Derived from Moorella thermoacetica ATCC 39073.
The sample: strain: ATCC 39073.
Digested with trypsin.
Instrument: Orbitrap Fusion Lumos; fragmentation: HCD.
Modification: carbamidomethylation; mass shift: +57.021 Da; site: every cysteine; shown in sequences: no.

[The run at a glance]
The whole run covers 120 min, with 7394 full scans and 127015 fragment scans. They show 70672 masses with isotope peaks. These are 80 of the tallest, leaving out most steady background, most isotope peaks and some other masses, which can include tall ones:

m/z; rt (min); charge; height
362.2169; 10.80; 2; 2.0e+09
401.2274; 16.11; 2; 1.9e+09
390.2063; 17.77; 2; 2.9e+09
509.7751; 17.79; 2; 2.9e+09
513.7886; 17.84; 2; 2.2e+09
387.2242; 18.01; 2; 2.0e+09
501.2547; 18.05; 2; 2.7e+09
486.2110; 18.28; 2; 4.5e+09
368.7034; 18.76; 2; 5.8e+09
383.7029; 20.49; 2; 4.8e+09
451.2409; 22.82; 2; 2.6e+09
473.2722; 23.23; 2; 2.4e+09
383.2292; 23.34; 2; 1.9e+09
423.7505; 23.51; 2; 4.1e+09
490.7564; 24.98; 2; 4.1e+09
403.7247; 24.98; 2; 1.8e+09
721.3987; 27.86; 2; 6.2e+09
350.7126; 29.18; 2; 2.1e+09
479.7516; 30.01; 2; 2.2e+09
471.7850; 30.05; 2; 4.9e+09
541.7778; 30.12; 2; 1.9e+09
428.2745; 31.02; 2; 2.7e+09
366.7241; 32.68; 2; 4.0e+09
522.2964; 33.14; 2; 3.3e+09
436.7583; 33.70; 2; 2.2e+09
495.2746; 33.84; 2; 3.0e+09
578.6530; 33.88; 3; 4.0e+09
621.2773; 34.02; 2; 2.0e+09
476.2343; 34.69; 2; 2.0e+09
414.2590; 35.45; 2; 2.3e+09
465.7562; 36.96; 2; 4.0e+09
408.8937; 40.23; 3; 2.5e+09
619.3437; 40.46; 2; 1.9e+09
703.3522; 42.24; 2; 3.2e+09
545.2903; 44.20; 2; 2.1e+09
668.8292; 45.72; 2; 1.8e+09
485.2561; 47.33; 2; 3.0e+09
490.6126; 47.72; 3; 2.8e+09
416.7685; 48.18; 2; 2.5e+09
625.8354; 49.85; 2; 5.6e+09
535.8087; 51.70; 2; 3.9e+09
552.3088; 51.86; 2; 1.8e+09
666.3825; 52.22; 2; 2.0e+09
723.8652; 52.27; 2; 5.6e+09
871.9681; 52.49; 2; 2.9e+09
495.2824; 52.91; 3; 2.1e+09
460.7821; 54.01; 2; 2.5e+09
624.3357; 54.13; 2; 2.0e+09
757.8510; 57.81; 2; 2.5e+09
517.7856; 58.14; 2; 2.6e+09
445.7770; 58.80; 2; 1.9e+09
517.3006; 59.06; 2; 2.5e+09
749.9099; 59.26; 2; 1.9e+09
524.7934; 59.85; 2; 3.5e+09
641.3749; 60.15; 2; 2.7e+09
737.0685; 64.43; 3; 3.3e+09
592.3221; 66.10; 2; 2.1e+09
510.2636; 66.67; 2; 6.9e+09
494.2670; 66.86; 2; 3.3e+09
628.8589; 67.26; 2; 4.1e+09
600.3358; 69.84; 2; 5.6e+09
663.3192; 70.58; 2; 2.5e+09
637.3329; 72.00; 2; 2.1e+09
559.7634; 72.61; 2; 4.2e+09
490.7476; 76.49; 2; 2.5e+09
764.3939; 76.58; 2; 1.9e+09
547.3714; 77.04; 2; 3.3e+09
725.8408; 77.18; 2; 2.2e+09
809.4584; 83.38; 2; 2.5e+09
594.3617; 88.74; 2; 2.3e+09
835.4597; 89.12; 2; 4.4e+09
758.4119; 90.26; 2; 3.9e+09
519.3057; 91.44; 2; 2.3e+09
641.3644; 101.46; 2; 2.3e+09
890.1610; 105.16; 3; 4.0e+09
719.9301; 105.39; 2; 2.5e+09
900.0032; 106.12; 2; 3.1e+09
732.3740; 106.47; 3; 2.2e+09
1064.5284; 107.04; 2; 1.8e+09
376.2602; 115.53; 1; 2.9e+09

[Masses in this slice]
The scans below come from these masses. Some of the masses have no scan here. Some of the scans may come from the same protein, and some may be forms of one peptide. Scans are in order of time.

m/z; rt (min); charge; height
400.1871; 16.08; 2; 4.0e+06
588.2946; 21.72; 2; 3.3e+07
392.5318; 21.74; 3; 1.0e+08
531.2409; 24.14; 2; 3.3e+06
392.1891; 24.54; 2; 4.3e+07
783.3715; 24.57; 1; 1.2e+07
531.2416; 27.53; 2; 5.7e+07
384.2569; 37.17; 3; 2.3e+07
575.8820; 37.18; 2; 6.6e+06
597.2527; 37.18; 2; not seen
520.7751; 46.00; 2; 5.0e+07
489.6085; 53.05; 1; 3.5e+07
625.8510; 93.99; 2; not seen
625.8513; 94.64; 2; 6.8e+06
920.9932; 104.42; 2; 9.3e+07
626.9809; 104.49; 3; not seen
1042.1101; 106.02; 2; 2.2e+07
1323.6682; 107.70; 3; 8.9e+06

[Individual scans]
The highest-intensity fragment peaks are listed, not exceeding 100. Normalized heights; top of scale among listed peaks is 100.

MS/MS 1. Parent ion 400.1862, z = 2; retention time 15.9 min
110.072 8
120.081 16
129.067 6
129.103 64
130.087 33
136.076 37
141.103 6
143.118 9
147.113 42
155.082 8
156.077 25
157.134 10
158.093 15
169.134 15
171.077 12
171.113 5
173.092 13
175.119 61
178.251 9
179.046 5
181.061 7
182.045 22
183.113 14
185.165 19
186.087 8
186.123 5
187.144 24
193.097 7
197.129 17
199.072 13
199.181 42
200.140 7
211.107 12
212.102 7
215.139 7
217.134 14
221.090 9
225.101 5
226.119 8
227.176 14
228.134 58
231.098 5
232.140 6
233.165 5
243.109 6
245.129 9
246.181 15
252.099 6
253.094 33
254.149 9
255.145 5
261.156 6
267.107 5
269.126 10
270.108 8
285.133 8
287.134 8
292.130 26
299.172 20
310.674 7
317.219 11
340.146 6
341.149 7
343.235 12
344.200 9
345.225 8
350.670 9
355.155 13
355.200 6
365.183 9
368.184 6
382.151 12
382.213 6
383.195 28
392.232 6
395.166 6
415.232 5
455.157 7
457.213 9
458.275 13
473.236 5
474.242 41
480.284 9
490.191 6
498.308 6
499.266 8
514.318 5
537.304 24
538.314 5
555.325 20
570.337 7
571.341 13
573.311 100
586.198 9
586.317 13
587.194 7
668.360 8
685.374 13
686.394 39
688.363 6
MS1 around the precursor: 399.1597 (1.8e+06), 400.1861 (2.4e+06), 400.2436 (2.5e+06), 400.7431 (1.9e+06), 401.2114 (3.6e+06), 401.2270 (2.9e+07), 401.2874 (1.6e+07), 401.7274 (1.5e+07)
ID: DM(+15.99)GYAVK 90%
From: Homoserine dehydrogenase (Moth_1307, Q2RIW9)
Annotated peaks:
129.103  y1-H2O
147.113  y1
136.076  Y immonium
130.087  y1-NH3
537.304  y5
246.181  y2
199.072  b2-CH4SO
317.219  y3
480.284  y4
490.191  b5-CH4SO

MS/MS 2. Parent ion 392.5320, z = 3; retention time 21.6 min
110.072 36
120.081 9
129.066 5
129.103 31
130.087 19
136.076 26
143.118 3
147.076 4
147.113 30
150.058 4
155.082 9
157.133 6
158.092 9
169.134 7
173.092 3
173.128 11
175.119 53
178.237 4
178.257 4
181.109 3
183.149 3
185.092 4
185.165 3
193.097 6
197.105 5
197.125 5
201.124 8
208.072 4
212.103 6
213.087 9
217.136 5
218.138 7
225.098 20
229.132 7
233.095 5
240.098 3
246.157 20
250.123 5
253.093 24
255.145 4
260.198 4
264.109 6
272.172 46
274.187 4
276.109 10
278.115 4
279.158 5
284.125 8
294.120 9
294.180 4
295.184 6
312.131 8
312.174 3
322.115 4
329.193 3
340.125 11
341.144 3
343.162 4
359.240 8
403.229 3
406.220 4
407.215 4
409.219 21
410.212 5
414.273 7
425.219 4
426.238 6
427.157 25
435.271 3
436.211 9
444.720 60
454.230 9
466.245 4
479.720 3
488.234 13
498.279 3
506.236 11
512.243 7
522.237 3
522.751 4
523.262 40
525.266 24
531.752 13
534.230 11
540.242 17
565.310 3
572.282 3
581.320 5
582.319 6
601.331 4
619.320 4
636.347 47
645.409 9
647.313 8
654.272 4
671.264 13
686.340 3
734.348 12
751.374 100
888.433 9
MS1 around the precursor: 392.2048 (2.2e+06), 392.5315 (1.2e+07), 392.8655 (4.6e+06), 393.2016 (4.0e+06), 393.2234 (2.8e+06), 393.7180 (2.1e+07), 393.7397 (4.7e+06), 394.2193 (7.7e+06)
ID: LSSHDINYAR 99%
From: Homoserine dehydrogenase (Moth_1307, Q2RIW9)
Annotated peaks:
751.374  y6
444.720  y7++
175.119  y1
636.347  y5
523.262  y4
110.072  H immonium
136.076  Y immonium
427.157  internal SSHD
253.093  internal HD
409.219  y3
225.098  internal SH
246.157  y2
540.242  b5
531.752  y9++
488.234  y8++
734.348  y6-NH3
340.125  internal SHD
506.236  y4-NH3
173.128  a2
294.120  internal SSH-H2O
436.211  y7-NH3++
158.092  y1-NH3
888.433  y7
201.124  b2
312.131  internal SSH
229.132  y2-NH3
512.243  a5
197.105  internal SH-CO
322.115  internal SHD-H2O
425.219  b4
343.162  internal DIN
522.751  y9-H2O++
278.115  internal NY
619.320  y5-NH3
479.720  y8-NH3++
522.237  b5-H2O

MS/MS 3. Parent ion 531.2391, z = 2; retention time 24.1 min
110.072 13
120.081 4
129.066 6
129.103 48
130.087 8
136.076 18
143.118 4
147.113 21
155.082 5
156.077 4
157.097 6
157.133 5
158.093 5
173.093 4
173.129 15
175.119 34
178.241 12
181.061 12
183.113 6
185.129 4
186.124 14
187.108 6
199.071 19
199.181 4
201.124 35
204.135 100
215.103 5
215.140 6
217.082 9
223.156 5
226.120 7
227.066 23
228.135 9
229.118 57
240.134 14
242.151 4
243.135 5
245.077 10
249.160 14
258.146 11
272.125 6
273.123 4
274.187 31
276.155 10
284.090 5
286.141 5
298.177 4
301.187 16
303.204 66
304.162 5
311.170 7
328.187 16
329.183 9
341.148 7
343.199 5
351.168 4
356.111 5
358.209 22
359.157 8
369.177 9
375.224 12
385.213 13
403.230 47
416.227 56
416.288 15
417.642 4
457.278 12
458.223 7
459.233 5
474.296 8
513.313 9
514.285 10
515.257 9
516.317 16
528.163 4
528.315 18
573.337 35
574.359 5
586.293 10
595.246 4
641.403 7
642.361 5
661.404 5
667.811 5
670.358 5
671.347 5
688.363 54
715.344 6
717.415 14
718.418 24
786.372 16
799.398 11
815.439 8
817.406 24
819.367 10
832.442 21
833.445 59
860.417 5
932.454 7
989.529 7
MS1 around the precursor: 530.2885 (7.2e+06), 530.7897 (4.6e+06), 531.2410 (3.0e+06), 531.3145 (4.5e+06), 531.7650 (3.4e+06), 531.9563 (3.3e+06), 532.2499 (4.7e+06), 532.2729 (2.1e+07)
ID: EDEDGIEVR 99%
From: Homoserine dehydrogenase (Moth_1307, Q2RIW9)
Annotated peaks:
688.363  y6
403.230  y3
573.337  y5
175.119  y1
274.187  y2
817.406  y7
227.066  b2-H2O
516.317  y4
799.398  y7-H2O
245.077  b2
217.082  a2
286.141  internal DGI
158.093  y1-NH3
356.111  b3-H2O
670.358  y6-H2O
528.163  b5-H2O

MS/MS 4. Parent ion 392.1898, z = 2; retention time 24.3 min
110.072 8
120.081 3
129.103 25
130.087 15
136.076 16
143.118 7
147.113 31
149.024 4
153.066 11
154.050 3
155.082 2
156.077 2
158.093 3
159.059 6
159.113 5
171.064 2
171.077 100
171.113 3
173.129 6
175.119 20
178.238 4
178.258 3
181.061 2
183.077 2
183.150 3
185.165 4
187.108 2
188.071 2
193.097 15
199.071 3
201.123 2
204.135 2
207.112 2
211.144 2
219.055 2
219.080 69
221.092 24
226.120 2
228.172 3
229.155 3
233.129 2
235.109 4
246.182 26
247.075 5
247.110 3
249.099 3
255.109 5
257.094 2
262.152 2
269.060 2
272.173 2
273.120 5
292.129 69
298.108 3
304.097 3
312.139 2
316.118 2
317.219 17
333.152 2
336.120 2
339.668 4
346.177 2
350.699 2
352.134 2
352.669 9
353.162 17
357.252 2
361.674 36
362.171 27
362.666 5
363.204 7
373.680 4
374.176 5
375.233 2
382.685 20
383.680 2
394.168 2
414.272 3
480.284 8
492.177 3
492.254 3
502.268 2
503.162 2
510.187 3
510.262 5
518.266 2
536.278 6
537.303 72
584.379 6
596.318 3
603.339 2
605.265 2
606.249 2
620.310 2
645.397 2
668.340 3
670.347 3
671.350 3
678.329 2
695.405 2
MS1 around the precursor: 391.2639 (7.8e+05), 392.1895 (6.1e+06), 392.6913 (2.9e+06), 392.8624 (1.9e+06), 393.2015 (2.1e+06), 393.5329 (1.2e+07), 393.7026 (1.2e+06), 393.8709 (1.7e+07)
Against scan 1, this peptide measures about 15.99 Da lighter. Shared peaks include scan 1's y1, y2, y3, y4 and y5.
ID: DMGYAVK 99%
From: Homoserine dehydrogenase (Moth_1307, Q2RIW9)
Annotated peaks:
537.303  y5
292.129  internal GYA
219.080  a2
147.113  y1
246.182  y2
129.103  y1-H2O
317.219  y3
136.076  Y immonium
130.087  y1-NH3
480.284  y4
247.075  b2
668.340  y6
304.097  b3
228.172  y2-H2O
229.155  y2-NH3
383.680  precursor-NH3++
352.134  internal MGY

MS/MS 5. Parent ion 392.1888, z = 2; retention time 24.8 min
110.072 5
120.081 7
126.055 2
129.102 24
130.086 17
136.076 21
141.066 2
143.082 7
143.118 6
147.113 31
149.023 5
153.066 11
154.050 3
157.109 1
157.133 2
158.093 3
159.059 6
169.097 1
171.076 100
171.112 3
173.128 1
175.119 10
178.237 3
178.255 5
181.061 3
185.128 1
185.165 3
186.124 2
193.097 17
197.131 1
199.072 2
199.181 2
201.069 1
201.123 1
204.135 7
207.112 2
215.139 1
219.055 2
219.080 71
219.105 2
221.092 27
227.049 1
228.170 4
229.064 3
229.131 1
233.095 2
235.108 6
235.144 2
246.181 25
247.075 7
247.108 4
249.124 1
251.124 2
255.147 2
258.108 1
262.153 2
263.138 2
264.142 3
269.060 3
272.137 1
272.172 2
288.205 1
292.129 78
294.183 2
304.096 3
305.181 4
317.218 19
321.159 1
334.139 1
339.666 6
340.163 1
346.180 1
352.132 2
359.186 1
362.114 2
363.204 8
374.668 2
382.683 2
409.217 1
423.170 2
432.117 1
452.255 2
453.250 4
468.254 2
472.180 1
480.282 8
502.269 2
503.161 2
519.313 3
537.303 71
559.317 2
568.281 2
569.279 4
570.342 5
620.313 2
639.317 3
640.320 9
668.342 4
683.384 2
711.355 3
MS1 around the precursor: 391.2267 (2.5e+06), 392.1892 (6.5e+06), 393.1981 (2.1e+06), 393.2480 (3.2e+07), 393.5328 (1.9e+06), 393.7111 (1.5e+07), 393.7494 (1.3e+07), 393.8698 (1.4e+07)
The same precursor as scan 4 and at about the same time. The peaks in common include scan 4's b2, b3, y1, y2, y3, y4, y5 and y6.
ID: DMGYAVK 99%
From: Homoserine dehydrogenase (Moth_1307, Q2RIW9)
Annotated peaks:
292.129  internal GYA
219.080  a2
537.303  y5
147.113  y1
246.181  y2
129.102  y1-H2O
136.076  Y immonium
317.218  y3
130.086  y1-NH3
480.282  y4
247.075  b2
228.170  y2-H2O
668.342  y6
229.064  b2-H2O
304.096  b3
352.132  internal MGY
423.170  internal MGYA

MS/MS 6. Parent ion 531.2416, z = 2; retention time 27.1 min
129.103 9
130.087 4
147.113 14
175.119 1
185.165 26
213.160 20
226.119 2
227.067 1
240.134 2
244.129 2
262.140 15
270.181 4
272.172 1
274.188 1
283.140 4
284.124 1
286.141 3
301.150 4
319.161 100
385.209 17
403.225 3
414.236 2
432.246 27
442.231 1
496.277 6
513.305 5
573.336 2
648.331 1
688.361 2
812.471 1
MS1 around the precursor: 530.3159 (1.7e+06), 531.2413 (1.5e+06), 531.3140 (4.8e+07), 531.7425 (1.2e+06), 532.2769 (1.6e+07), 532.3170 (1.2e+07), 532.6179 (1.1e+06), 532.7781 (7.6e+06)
Same precursor as scan 3, but 3 min later. Recurring here: that scan's y1, y2, y3, y5 and y6.
ID: EDEDGIEVR 90%
From: Homoserine dehydrogenase (Moth_1307, Q2RIW9)
Annotated peaks:
403.225  y3
688.361  y6
573.336  y5
175.119  y1
274.188  y2
227.067  b2-H2O

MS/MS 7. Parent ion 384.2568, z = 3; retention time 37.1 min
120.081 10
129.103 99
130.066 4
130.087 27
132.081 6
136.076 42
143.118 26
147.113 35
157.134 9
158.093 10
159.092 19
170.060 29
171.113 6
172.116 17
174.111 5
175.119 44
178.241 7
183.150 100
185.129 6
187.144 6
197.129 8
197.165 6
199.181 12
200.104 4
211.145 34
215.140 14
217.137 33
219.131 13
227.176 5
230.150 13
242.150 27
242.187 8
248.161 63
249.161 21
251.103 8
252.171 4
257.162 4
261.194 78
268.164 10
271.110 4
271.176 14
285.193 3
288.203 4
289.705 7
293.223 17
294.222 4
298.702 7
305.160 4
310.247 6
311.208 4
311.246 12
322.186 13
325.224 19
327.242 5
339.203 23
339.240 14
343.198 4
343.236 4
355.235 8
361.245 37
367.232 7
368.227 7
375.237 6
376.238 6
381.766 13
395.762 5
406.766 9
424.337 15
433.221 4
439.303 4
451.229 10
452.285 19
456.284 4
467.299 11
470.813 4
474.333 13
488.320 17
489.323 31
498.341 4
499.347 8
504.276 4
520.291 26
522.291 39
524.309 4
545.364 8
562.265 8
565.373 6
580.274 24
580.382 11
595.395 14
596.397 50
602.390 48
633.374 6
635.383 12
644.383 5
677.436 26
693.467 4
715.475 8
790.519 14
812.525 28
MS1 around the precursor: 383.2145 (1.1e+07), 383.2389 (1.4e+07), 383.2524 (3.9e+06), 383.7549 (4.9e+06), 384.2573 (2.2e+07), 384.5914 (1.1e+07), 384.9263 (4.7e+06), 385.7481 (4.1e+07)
ID: PLKPIGAIITK 99%
From: Homoserine dehydrogenase (Moth_1307, Q2RIW9)
Annotated peaks:
183.150  a2
129.103  y1-H2O
248.161  y2
602.390  y6
361.245  y3
147.113  y1
211.145  b2
812.525  y8
242.150  internal IGA
130.087  y1-NH3
677.436  b7
339.203  internal PIGA
452.285  internal PIGAI
339.240  b3
790.519  b8
230.150  y2-H2O
474.333  y4
311.246  a3
268.164  internal PIG
406.766  y8++
715.475  y7
355.235  internal IGAI
545.364  y5
565.373  internal PIGAII
395.762  b8++
470.813  y9++
343.236  y3-H2O

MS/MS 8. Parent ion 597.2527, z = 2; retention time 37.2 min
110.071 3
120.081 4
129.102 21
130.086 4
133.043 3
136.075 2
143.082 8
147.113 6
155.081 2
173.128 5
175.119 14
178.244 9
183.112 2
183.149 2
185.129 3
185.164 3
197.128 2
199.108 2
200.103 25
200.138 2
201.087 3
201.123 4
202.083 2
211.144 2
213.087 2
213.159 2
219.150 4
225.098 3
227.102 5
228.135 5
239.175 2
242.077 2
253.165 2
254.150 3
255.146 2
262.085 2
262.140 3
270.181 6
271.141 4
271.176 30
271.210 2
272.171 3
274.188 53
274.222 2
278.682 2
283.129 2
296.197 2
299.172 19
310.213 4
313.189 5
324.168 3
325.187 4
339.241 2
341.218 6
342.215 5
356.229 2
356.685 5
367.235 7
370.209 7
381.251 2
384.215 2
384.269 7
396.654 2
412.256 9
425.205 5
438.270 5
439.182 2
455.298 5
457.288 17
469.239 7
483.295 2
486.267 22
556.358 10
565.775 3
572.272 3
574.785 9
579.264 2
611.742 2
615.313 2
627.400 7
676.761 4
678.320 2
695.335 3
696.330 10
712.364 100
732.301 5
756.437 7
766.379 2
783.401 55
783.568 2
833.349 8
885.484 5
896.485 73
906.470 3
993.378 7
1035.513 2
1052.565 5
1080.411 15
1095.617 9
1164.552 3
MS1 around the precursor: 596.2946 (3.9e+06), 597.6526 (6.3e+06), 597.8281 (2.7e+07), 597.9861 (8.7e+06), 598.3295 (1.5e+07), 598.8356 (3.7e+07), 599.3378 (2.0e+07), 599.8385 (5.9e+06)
ID: ISCTCFYDK 90%
From: Homoserine dehydrogenase (Moth_1307, Q2RIW9)
Annotated peaks:
129.102  y1-H2O
1080.411  y8
833.349  y6
993.378  y7
147.113  y1
732.301  y5
173.128  a2
425.205  y3
201.123  b2
130.086  y1-NH3
120.081  F immonium
262.140  y2
133.043  C(cam) immonium
572.272  y4
183.112  b2-H2O
136.075  Y immonium

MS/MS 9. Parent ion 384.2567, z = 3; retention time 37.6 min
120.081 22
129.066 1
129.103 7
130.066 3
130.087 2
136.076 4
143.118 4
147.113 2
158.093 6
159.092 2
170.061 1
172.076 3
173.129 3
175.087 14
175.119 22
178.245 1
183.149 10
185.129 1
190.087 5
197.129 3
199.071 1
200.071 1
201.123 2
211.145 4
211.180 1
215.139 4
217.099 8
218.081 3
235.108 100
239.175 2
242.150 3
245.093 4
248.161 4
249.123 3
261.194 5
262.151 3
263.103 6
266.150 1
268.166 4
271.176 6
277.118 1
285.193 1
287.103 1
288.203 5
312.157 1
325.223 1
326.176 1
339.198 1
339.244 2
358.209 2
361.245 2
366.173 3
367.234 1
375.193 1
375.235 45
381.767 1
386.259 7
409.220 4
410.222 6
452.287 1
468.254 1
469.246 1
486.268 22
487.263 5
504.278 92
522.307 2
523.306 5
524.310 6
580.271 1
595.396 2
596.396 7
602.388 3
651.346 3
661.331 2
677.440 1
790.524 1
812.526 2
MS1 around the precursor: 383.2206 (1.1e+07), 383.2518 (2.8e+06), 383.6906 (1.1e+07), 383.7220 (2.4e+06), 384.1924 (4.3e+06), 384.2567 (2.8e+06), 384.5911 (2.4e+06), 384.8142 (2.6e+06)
The same precursor as scan 7 and at about the same time. Shared peaks include scan 7's b3, b7, b8, y1, y2, y3, y6 and y8.
ID: PLKPIGAIITK 75%
From: Homoserine dehydrogenase (Moth_1307, Q2RIW9), if the peptide is right
Annotated peaks:
183.149  a2
129.103  y1-H2O
211.145  b2
248.161  y2
602.388  y6
361.245  y3
147.113  y1
812.526  y8
339.244  b3
130.087  y1-NH3
677.440  b7
790.524  b8

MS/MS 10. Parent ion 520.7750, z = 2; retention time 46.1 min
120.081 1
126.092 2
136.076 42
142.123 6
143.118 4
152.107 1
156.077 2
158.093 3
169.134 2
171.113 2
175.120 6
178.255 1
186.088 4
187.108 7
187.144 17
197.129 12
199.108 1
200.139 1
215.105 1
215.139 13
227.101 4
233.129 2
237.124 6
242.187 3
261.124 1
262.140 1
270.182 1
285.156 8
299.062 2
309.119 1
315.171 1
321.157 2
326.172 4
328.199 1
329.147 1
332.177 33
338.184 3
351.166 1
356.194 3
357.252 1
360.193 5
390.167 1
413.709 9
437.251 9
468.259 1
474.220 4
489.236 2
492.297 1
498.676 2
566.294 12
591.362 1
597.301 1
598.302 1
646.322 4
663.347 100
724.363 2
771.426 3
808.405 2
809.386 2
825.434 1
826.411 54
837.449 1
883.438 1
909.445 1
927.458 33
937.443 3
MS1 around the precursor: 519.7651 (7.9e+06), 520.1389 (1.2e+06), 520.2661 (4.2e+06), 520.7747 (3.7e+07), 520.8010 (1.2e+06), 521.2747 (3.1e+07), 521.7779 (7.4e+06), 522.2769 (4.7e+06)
ID: ITYPEVYR 99%
From: Homoserine dehydrogenase (Moth_1307, Q2RIW9)
Annotated peaks:
663.347  y5
826.411  y6
136.076  Y immonium
332.177  y5++
927.458  y7
187.144  a2
215.139  b2
566.294  y4
197.129  b2-H2O
437.251  y3
413.709  y6++
175.120  y1
360.193  b3-H2O
646.322  y5-NH3
227.101  internal PE
326.172  internal PEV
158.093  y1-NH3
338.184  y2
809.386  y6-NH3
233.129  internal YP-CO
808.405  y6-H2O
321.157  y2-NH3
489.236  internal YPEV
199.108  internal PE-CO
390.167  internal YPE
261.124  internal YP
909.445  y7-H2O

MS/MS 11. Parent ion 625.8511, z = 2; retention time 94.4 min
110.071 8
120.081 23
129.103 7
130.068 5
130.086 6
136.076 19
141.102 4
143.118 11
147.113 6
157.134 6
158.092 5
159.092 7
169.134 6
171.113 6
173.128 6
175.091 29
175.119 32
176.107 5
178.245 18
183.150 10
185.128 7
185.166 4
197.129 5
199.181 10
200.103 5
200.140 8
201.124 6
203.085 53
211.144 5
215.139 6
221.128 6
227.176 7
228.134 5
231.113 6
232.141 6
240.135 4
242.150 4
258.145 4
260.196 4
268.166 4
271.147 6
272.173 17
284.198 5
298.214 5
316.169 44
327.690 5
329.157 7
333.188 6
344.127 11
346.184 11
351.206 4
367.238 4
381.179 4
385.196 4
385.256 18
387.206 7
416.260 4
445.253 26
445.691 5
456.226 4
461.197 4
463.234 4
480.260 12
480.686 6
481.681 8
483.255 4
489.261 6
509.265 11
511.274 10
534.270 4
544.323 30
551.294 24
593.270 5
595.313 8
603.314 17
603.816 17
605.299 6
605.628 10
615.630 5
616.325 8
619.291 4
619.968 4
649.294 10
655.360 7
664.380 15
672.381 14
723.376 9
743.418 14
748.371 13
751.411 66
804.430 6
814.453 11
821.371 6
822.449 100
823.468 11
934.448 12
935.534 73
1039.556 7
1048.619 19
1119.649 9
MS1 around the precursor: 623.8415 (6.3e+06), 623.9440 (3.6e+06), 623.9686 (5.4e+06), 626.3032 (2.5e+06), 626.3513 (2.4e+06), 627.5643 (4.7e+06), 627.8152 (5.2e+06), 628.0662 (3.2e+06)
ID: MAILASIAFGTR 99%
From: Homoserine dehydrogenase (Moth_1307, Q2RIW9)
Annotated peaks:
822.449  y8
935.534  y9
751.411  y7
203.085  b2
316.169  b3
175.119  y1
175.091  a2
551.294  y5
120.081  F immonium
1048.619  y10
664.380  y6
480.260  y4
199.181  internal IL-CO
1119.649  y11
227.176  internal IL
185.128  internal AI
173.128  internal SI-CO
201.124  internal SI
804.430  y8-H2O
157.134  internal AI-CO
333.188  y3
298.214  internal AIL
158.092  y1-NH3
463.234  y4-NH3
534.270  y5-NH3

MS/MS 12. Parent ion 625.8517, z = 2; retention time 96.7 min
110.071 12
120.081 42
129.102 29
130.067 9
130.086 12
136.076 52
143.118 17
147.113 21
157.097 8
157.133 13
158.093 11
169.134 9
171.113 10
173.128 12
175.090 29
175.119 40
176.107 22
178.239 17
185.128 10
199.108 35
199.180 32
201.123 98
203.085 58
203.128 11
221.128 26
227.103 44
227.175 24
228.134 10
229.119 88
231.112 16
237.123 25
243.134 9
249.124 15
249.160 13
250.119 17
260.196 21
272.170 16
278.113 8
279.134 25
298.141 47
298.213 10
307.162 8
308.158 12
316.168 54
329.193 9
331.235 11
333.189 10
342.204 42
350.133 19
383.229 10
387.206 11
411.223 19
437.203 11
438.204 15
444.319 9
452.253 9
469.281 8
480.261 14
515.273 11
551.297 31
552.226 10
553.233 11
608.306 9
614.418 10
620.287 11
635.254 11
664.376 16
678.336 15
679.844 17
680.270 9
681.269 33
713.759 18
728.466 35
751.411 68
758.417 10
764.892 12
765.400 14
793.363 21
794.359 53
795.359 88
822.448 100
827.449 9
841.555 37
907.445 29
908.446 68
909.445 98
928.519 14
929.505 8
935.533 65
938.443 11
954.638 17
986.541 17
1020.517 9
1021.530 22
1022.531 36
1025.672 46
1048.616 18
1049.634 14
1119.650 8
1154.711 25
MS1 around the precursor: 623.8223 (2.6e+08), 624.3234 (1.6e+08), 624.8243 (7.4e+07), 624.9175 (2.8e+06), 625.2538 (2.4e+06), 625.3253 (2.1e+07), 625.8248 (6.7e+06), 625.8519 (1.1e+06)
The same precursor as scan 11, but 2 min later. The peaks in common include that scan's y4, y5, y6, y7, y8, y9, y10 and y11.
ID: MAILASIAFGTR 99%
From: Homoserine dehydrogenase (Moth_1307, Q2RIW9)
Annotated peaks:
822.448  y8
751.411  y7
935.533  y9
203.085  b2
316.168  b3
120.081  F immonium
175.119  y1
551.297  y5
175.090  a2
1048.616  y10
664.376  y6
480.261  y4
158.093  y1-NH3
333.189  y3
298.213  internal AIL
1119.650  y11

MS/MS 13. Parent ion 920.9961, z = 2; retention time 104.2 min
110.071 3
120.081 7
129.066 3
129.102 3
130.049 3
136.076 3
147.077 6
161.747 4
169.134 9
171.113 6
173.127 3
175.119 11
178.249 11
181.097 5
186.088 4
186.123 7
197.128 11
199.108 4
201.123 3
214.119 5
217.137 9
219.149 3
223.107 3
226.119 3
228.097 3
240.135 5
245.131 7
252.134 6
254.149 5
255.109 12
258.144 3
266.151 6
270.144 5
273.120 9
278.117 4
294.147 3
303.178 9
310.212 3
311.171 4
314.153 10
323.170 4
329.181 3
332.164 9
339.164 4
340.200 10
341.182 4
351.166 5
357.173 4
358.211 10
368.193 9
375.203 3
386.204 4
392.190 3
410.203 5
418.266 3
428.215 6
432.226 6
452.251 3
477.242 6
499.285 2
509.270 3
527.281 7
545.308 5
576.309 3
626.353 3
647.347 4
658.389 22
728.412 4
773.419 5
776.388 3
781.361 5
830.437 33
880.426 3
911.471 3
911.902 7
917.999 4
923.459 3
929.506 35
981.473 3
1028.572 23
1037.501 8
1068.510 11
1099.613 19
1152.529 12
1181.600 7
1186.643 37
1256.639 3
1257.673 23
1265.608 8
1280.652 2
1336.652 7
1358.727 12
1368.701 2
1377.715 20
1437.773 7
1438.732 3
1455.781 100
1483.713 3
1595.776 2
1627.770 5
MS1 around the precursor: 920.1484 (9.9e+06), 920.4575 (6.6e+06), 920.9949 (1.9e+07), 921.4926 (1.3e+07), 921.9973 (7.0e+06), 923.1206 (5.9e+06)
ID: GAGSLPTASAVVGDIIEGAR 99%
From: Homoserine dehydrogenase (Moth_1307, Q2RIW9)
Annotated peaks:
1455.781  y15
1186.643  y12
929.506  y9
830.437  y8
1028.572  y10
1257.673  y13
658.389  y6
1099.613  y11
1358.727  y14
255.109  b4-H2O
175.119  y1
358.211  a5
303.178  y3
273.120  b4
368.193  b5-H2O
527.281  internal PTASAV
1437.773  y15-H2O
252.134  internal PTA-H2O
428.215  internal PTASA
171.113  internal AV
773.419  y7
240.135  internal GSL-H2O
545.308  y5
181.097  internal PT-H2O
270.144  internal PTA
199.108  internal PT
386.204  b5
186.088  b3
258.144  internal GSL
129.066  b2
329.181  internal AGSL
201.123  internal SL
173.127  internal SL-CO
Probably co-isolated: NVGSFAIDNFEAVGTSGR, 2+, precursor 920.95. Ions: b2 214.119, y5 477.242, y6 576.309, y7 647.347, y8 776.388, y9 923.459, y10 1037.501, y11 1152.529, y12 1265.608, y13 1336.652, y14 1483.713, y16 1627.770

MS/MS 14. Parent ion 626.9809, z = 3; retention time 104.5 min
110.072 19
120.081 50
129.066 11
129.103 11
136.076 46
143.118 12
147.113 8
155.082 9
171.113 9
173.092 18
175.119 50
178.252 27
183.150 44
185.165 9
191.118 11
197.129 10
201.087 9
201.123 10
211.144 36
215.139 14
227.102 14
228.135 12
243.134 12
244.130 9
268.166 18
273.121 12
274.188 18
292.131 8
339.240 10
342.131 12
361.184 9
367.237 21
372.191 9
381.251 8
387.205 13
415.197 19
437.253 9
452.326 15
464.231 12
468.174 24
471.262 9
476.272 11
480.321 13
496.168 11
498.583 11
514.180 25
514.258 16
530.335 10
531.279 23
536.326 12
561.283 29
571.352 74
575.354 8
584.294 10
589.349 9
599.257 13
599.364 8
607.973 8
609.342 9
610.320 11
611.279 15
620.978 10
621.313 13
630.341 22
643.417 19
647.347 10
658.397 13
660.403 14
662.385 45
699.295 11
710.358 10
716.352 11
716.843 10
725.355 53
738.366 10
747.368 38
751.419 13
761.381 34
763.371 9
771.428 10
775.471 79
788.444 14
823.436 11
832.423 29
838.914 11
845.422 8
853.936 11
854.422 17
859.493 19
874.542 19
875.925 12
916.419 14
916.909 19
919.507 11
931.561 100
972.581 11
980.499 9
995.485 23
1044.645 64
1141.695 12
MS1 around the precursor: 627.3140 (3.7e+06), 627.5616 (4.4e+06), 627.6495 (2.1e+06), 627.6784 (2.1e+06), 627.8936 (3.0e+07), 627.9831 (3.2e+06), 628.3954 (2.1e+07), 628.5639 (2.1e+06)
ID: unidentified

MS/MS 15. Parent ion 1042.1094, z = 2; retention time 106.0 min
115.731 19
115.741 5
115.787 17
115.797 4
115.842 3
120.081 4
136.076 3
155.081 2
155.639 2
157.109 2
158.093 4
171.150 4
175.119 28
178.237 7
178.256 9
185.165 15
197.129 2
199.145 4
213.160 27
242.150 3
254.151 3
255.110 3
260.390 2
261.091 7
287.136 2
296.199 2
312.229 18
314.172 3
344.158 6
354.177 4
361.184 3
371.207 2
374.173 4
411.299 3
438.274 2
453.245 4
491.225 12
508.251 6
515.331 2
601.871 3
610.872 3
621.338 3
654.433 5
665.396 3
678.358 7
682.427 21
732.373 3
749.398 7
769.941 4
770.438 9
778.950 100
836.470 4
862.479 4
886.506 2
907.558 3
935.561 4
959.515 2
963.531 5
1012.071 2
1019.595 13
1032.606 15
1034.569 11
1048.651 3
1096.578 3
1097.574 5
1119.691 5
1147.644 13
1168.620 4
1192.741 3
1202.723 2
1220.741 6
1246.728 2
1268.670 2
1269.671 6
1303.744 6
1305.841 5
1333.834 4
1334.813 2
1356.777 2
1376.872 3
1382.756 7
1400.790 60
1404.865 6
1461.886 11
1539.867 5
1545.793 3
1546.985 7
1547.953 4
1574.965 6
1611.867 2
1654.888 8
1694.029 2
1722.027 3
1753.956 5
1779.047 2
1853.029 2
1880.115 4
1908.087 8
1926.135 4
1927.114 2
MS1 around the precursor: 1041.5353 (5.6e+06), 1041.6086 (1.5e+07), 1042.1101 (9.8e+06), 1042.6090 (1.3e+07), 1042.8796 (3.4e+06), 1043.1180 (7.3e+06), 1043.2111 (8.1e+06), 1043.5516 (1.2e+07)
ID: LVVVDRPGVLATIAGIFGER at M+1 99%
From: Homoserine dehydrogenase (Moth_1307, Q2RIW9)
Annotated peaks:
778.950  y15++
1400.790  y14
175.119  y1
213.160  b2
682.427  b6
312.229  b3
1032.606  precursor-H2O++
185.165  a2
1147.644  y11
491.225  y4-NH3
1034.569  y10
1461.886  b15
770.438  y15-NH3++
1654.888  y16-NH3
1908.087  b19
749.398  y7
678.358  y6
508.251  y4
1574.965  b16
344.158  y3-NH3
1303.744  y13
1220.741  b12
1404.865  b14
1539.867  y15-NH3
963.531  y9
1753.956  y17-NH3
654.433  a6
1119.691  b11
862.479  y8
935.561  b9
199.145  internal VV
171.150  internal VV-CO
1880.115  a19
120.081  F immonium
769.941  y15-H2O++
836.470  y16++
158.093  y1-NH3
1333.834  b13
601.871  b12-H2O++
361.184  y3
254.151  internal PGV
1192.741  a12
665.396  b6-NH3
1376.872  a14
621.338  y5
610.872  b12++
411.299  b4
1048.651  b10
242.150  internal IAG
732.373  y7-NH3
314.172  internal VVD
1722.027  b17
1246.728  y12
371.207  internal VDR
1694.029  a17
438.274  internal PGVLA
157.109  y1-H2O
1202.723  b12-H2O
287.136  y2-NH3
1779.047  b18
155.081  internal PG
1853.029  y18-NH3

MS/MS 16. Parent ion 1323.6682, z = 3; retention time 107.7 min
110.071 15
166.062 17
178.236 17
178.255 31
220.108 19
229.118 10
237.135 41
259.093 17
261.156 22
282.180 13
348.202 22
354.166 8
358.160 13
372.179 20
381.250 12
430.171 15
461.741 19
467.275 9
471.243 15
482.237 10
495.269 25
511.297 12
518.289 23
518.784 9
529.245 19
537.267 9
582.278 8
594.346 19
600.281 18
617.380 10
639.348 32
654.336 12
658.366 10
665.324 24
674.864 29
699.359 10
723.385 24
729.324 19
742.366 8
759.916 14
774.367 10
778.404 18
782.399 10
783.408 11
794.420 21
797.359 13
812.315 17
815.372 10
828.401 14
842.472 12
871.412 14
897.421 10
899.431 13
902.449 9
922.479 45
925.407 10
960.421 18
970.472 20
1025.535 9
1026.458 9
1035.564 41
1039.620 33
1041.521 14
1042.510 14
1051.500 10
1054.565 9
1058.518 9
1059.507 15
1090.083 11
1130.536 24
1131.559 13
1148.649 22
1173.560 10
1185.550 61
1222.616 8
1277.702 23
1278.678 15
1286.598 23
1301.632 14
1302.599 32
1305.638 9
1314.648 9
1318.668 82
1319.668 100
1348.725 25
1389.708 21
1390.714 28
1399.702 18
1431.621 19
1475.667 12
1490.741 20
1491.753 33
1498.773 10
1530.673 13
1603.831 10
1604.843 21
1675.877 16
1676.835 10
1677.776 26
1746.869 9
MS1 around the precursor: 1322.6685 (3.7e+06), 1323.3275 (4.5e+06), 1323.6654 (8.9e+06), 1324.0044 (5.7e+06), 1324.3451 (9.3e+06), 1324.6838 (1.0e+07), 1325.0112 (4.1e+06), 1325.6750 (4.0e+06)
ID: VHPALVPLNHPLASVSDVFNAIFVEGDAVGETMFYGR 90%
From: Homoserine dehydrogenase (Moth_1307, Q2RIW9)
Annotated peaks:
237.135  b2
1302.599  y12
1677.776  y15
1130.536  y10
1431.621  y13
960.421  y8
110.071  H immonium
1059.507  y9
1530.673  y14
1090.083  b21++
617.380  b6
774.367  y6
1676.835  y31++
1054.565  b20++
1305.638  y24++

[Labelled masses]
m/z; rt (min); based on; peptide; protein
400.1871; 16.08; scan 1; DM(+15.99)GYAVK; Homoserine dehydrogenase (Q2RIW9)
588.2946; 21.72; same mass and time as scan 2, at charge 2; LSSHDINYAR; Homoserine dehydrogenase (Q2RIW9)
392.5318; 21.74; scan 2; LSSHDINYAR; Homoserine dehydrogenase (Q2RIW9)
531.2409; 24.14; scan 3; EDEDGIEVR; Homoserine dehydrogenase (Q2RIW9)
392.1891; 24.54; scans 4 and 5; DMGYAVK; Homoserine dehydrogenase (Q2RIW9)
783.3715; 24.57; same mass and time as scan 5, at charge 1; DMGYAVK; Homoserine dehydrogenase (Q2RIW9)
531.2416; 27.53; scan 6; EDEDGIEVR; Homoserine dehydrogenase (Q2RIW9)
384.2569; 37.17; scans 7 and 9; PLKPIGAIITK; Homoserine dehydrogenase (Q2RIW9)
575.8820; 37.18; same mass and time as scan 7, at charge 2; PLKPIGAIITK; Homoserine dehydrogenase (Q2RIW9)
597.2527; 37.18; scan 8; ISCTCFYDK; Homoserine dehydrogenase (Q2RIW9)
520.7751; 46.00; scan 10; ITYPEVYR; Homoserine dehydrogenase (Q2RIW9)
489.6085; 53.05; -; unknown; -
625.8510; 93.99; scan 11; MAILASIAFGTR; Homoserine dehydrogenase (Q2RIW9)
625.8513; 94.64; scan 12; MAILASIAFGTR; Homoserine dehydrogenase (Q2RIW9)
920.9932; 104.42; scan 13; GAGSLPTASAVVGDIIEGAR; Homoserine dehydrogenase (Q2RIW9)
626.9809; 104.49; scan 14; unknown; -
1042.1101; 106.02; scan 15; LVVVDRPGVLATIAGIFGER at M+1; Homoserine dehydrogenase (Q2RIW9)
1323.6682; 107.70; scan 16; VHPALVPLNHPLASVSDVFNAIFVEGDAVGETMFYGR; Homoserine dehydrogenase (Q2RIW9)

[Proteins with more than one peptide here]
- Scans 1, 2, 3, 4, 5, 6, 7, 8, 10, 11, 12, 13, 15 and 16: 10 peptides of Homoserine dehydrogenase (Moth_1307, Q2RIW9). These scans cover residues 207-226, 232-248, 255-320, 330-349 and 354-373 of its 432 residues. Scan 9 may belong here too.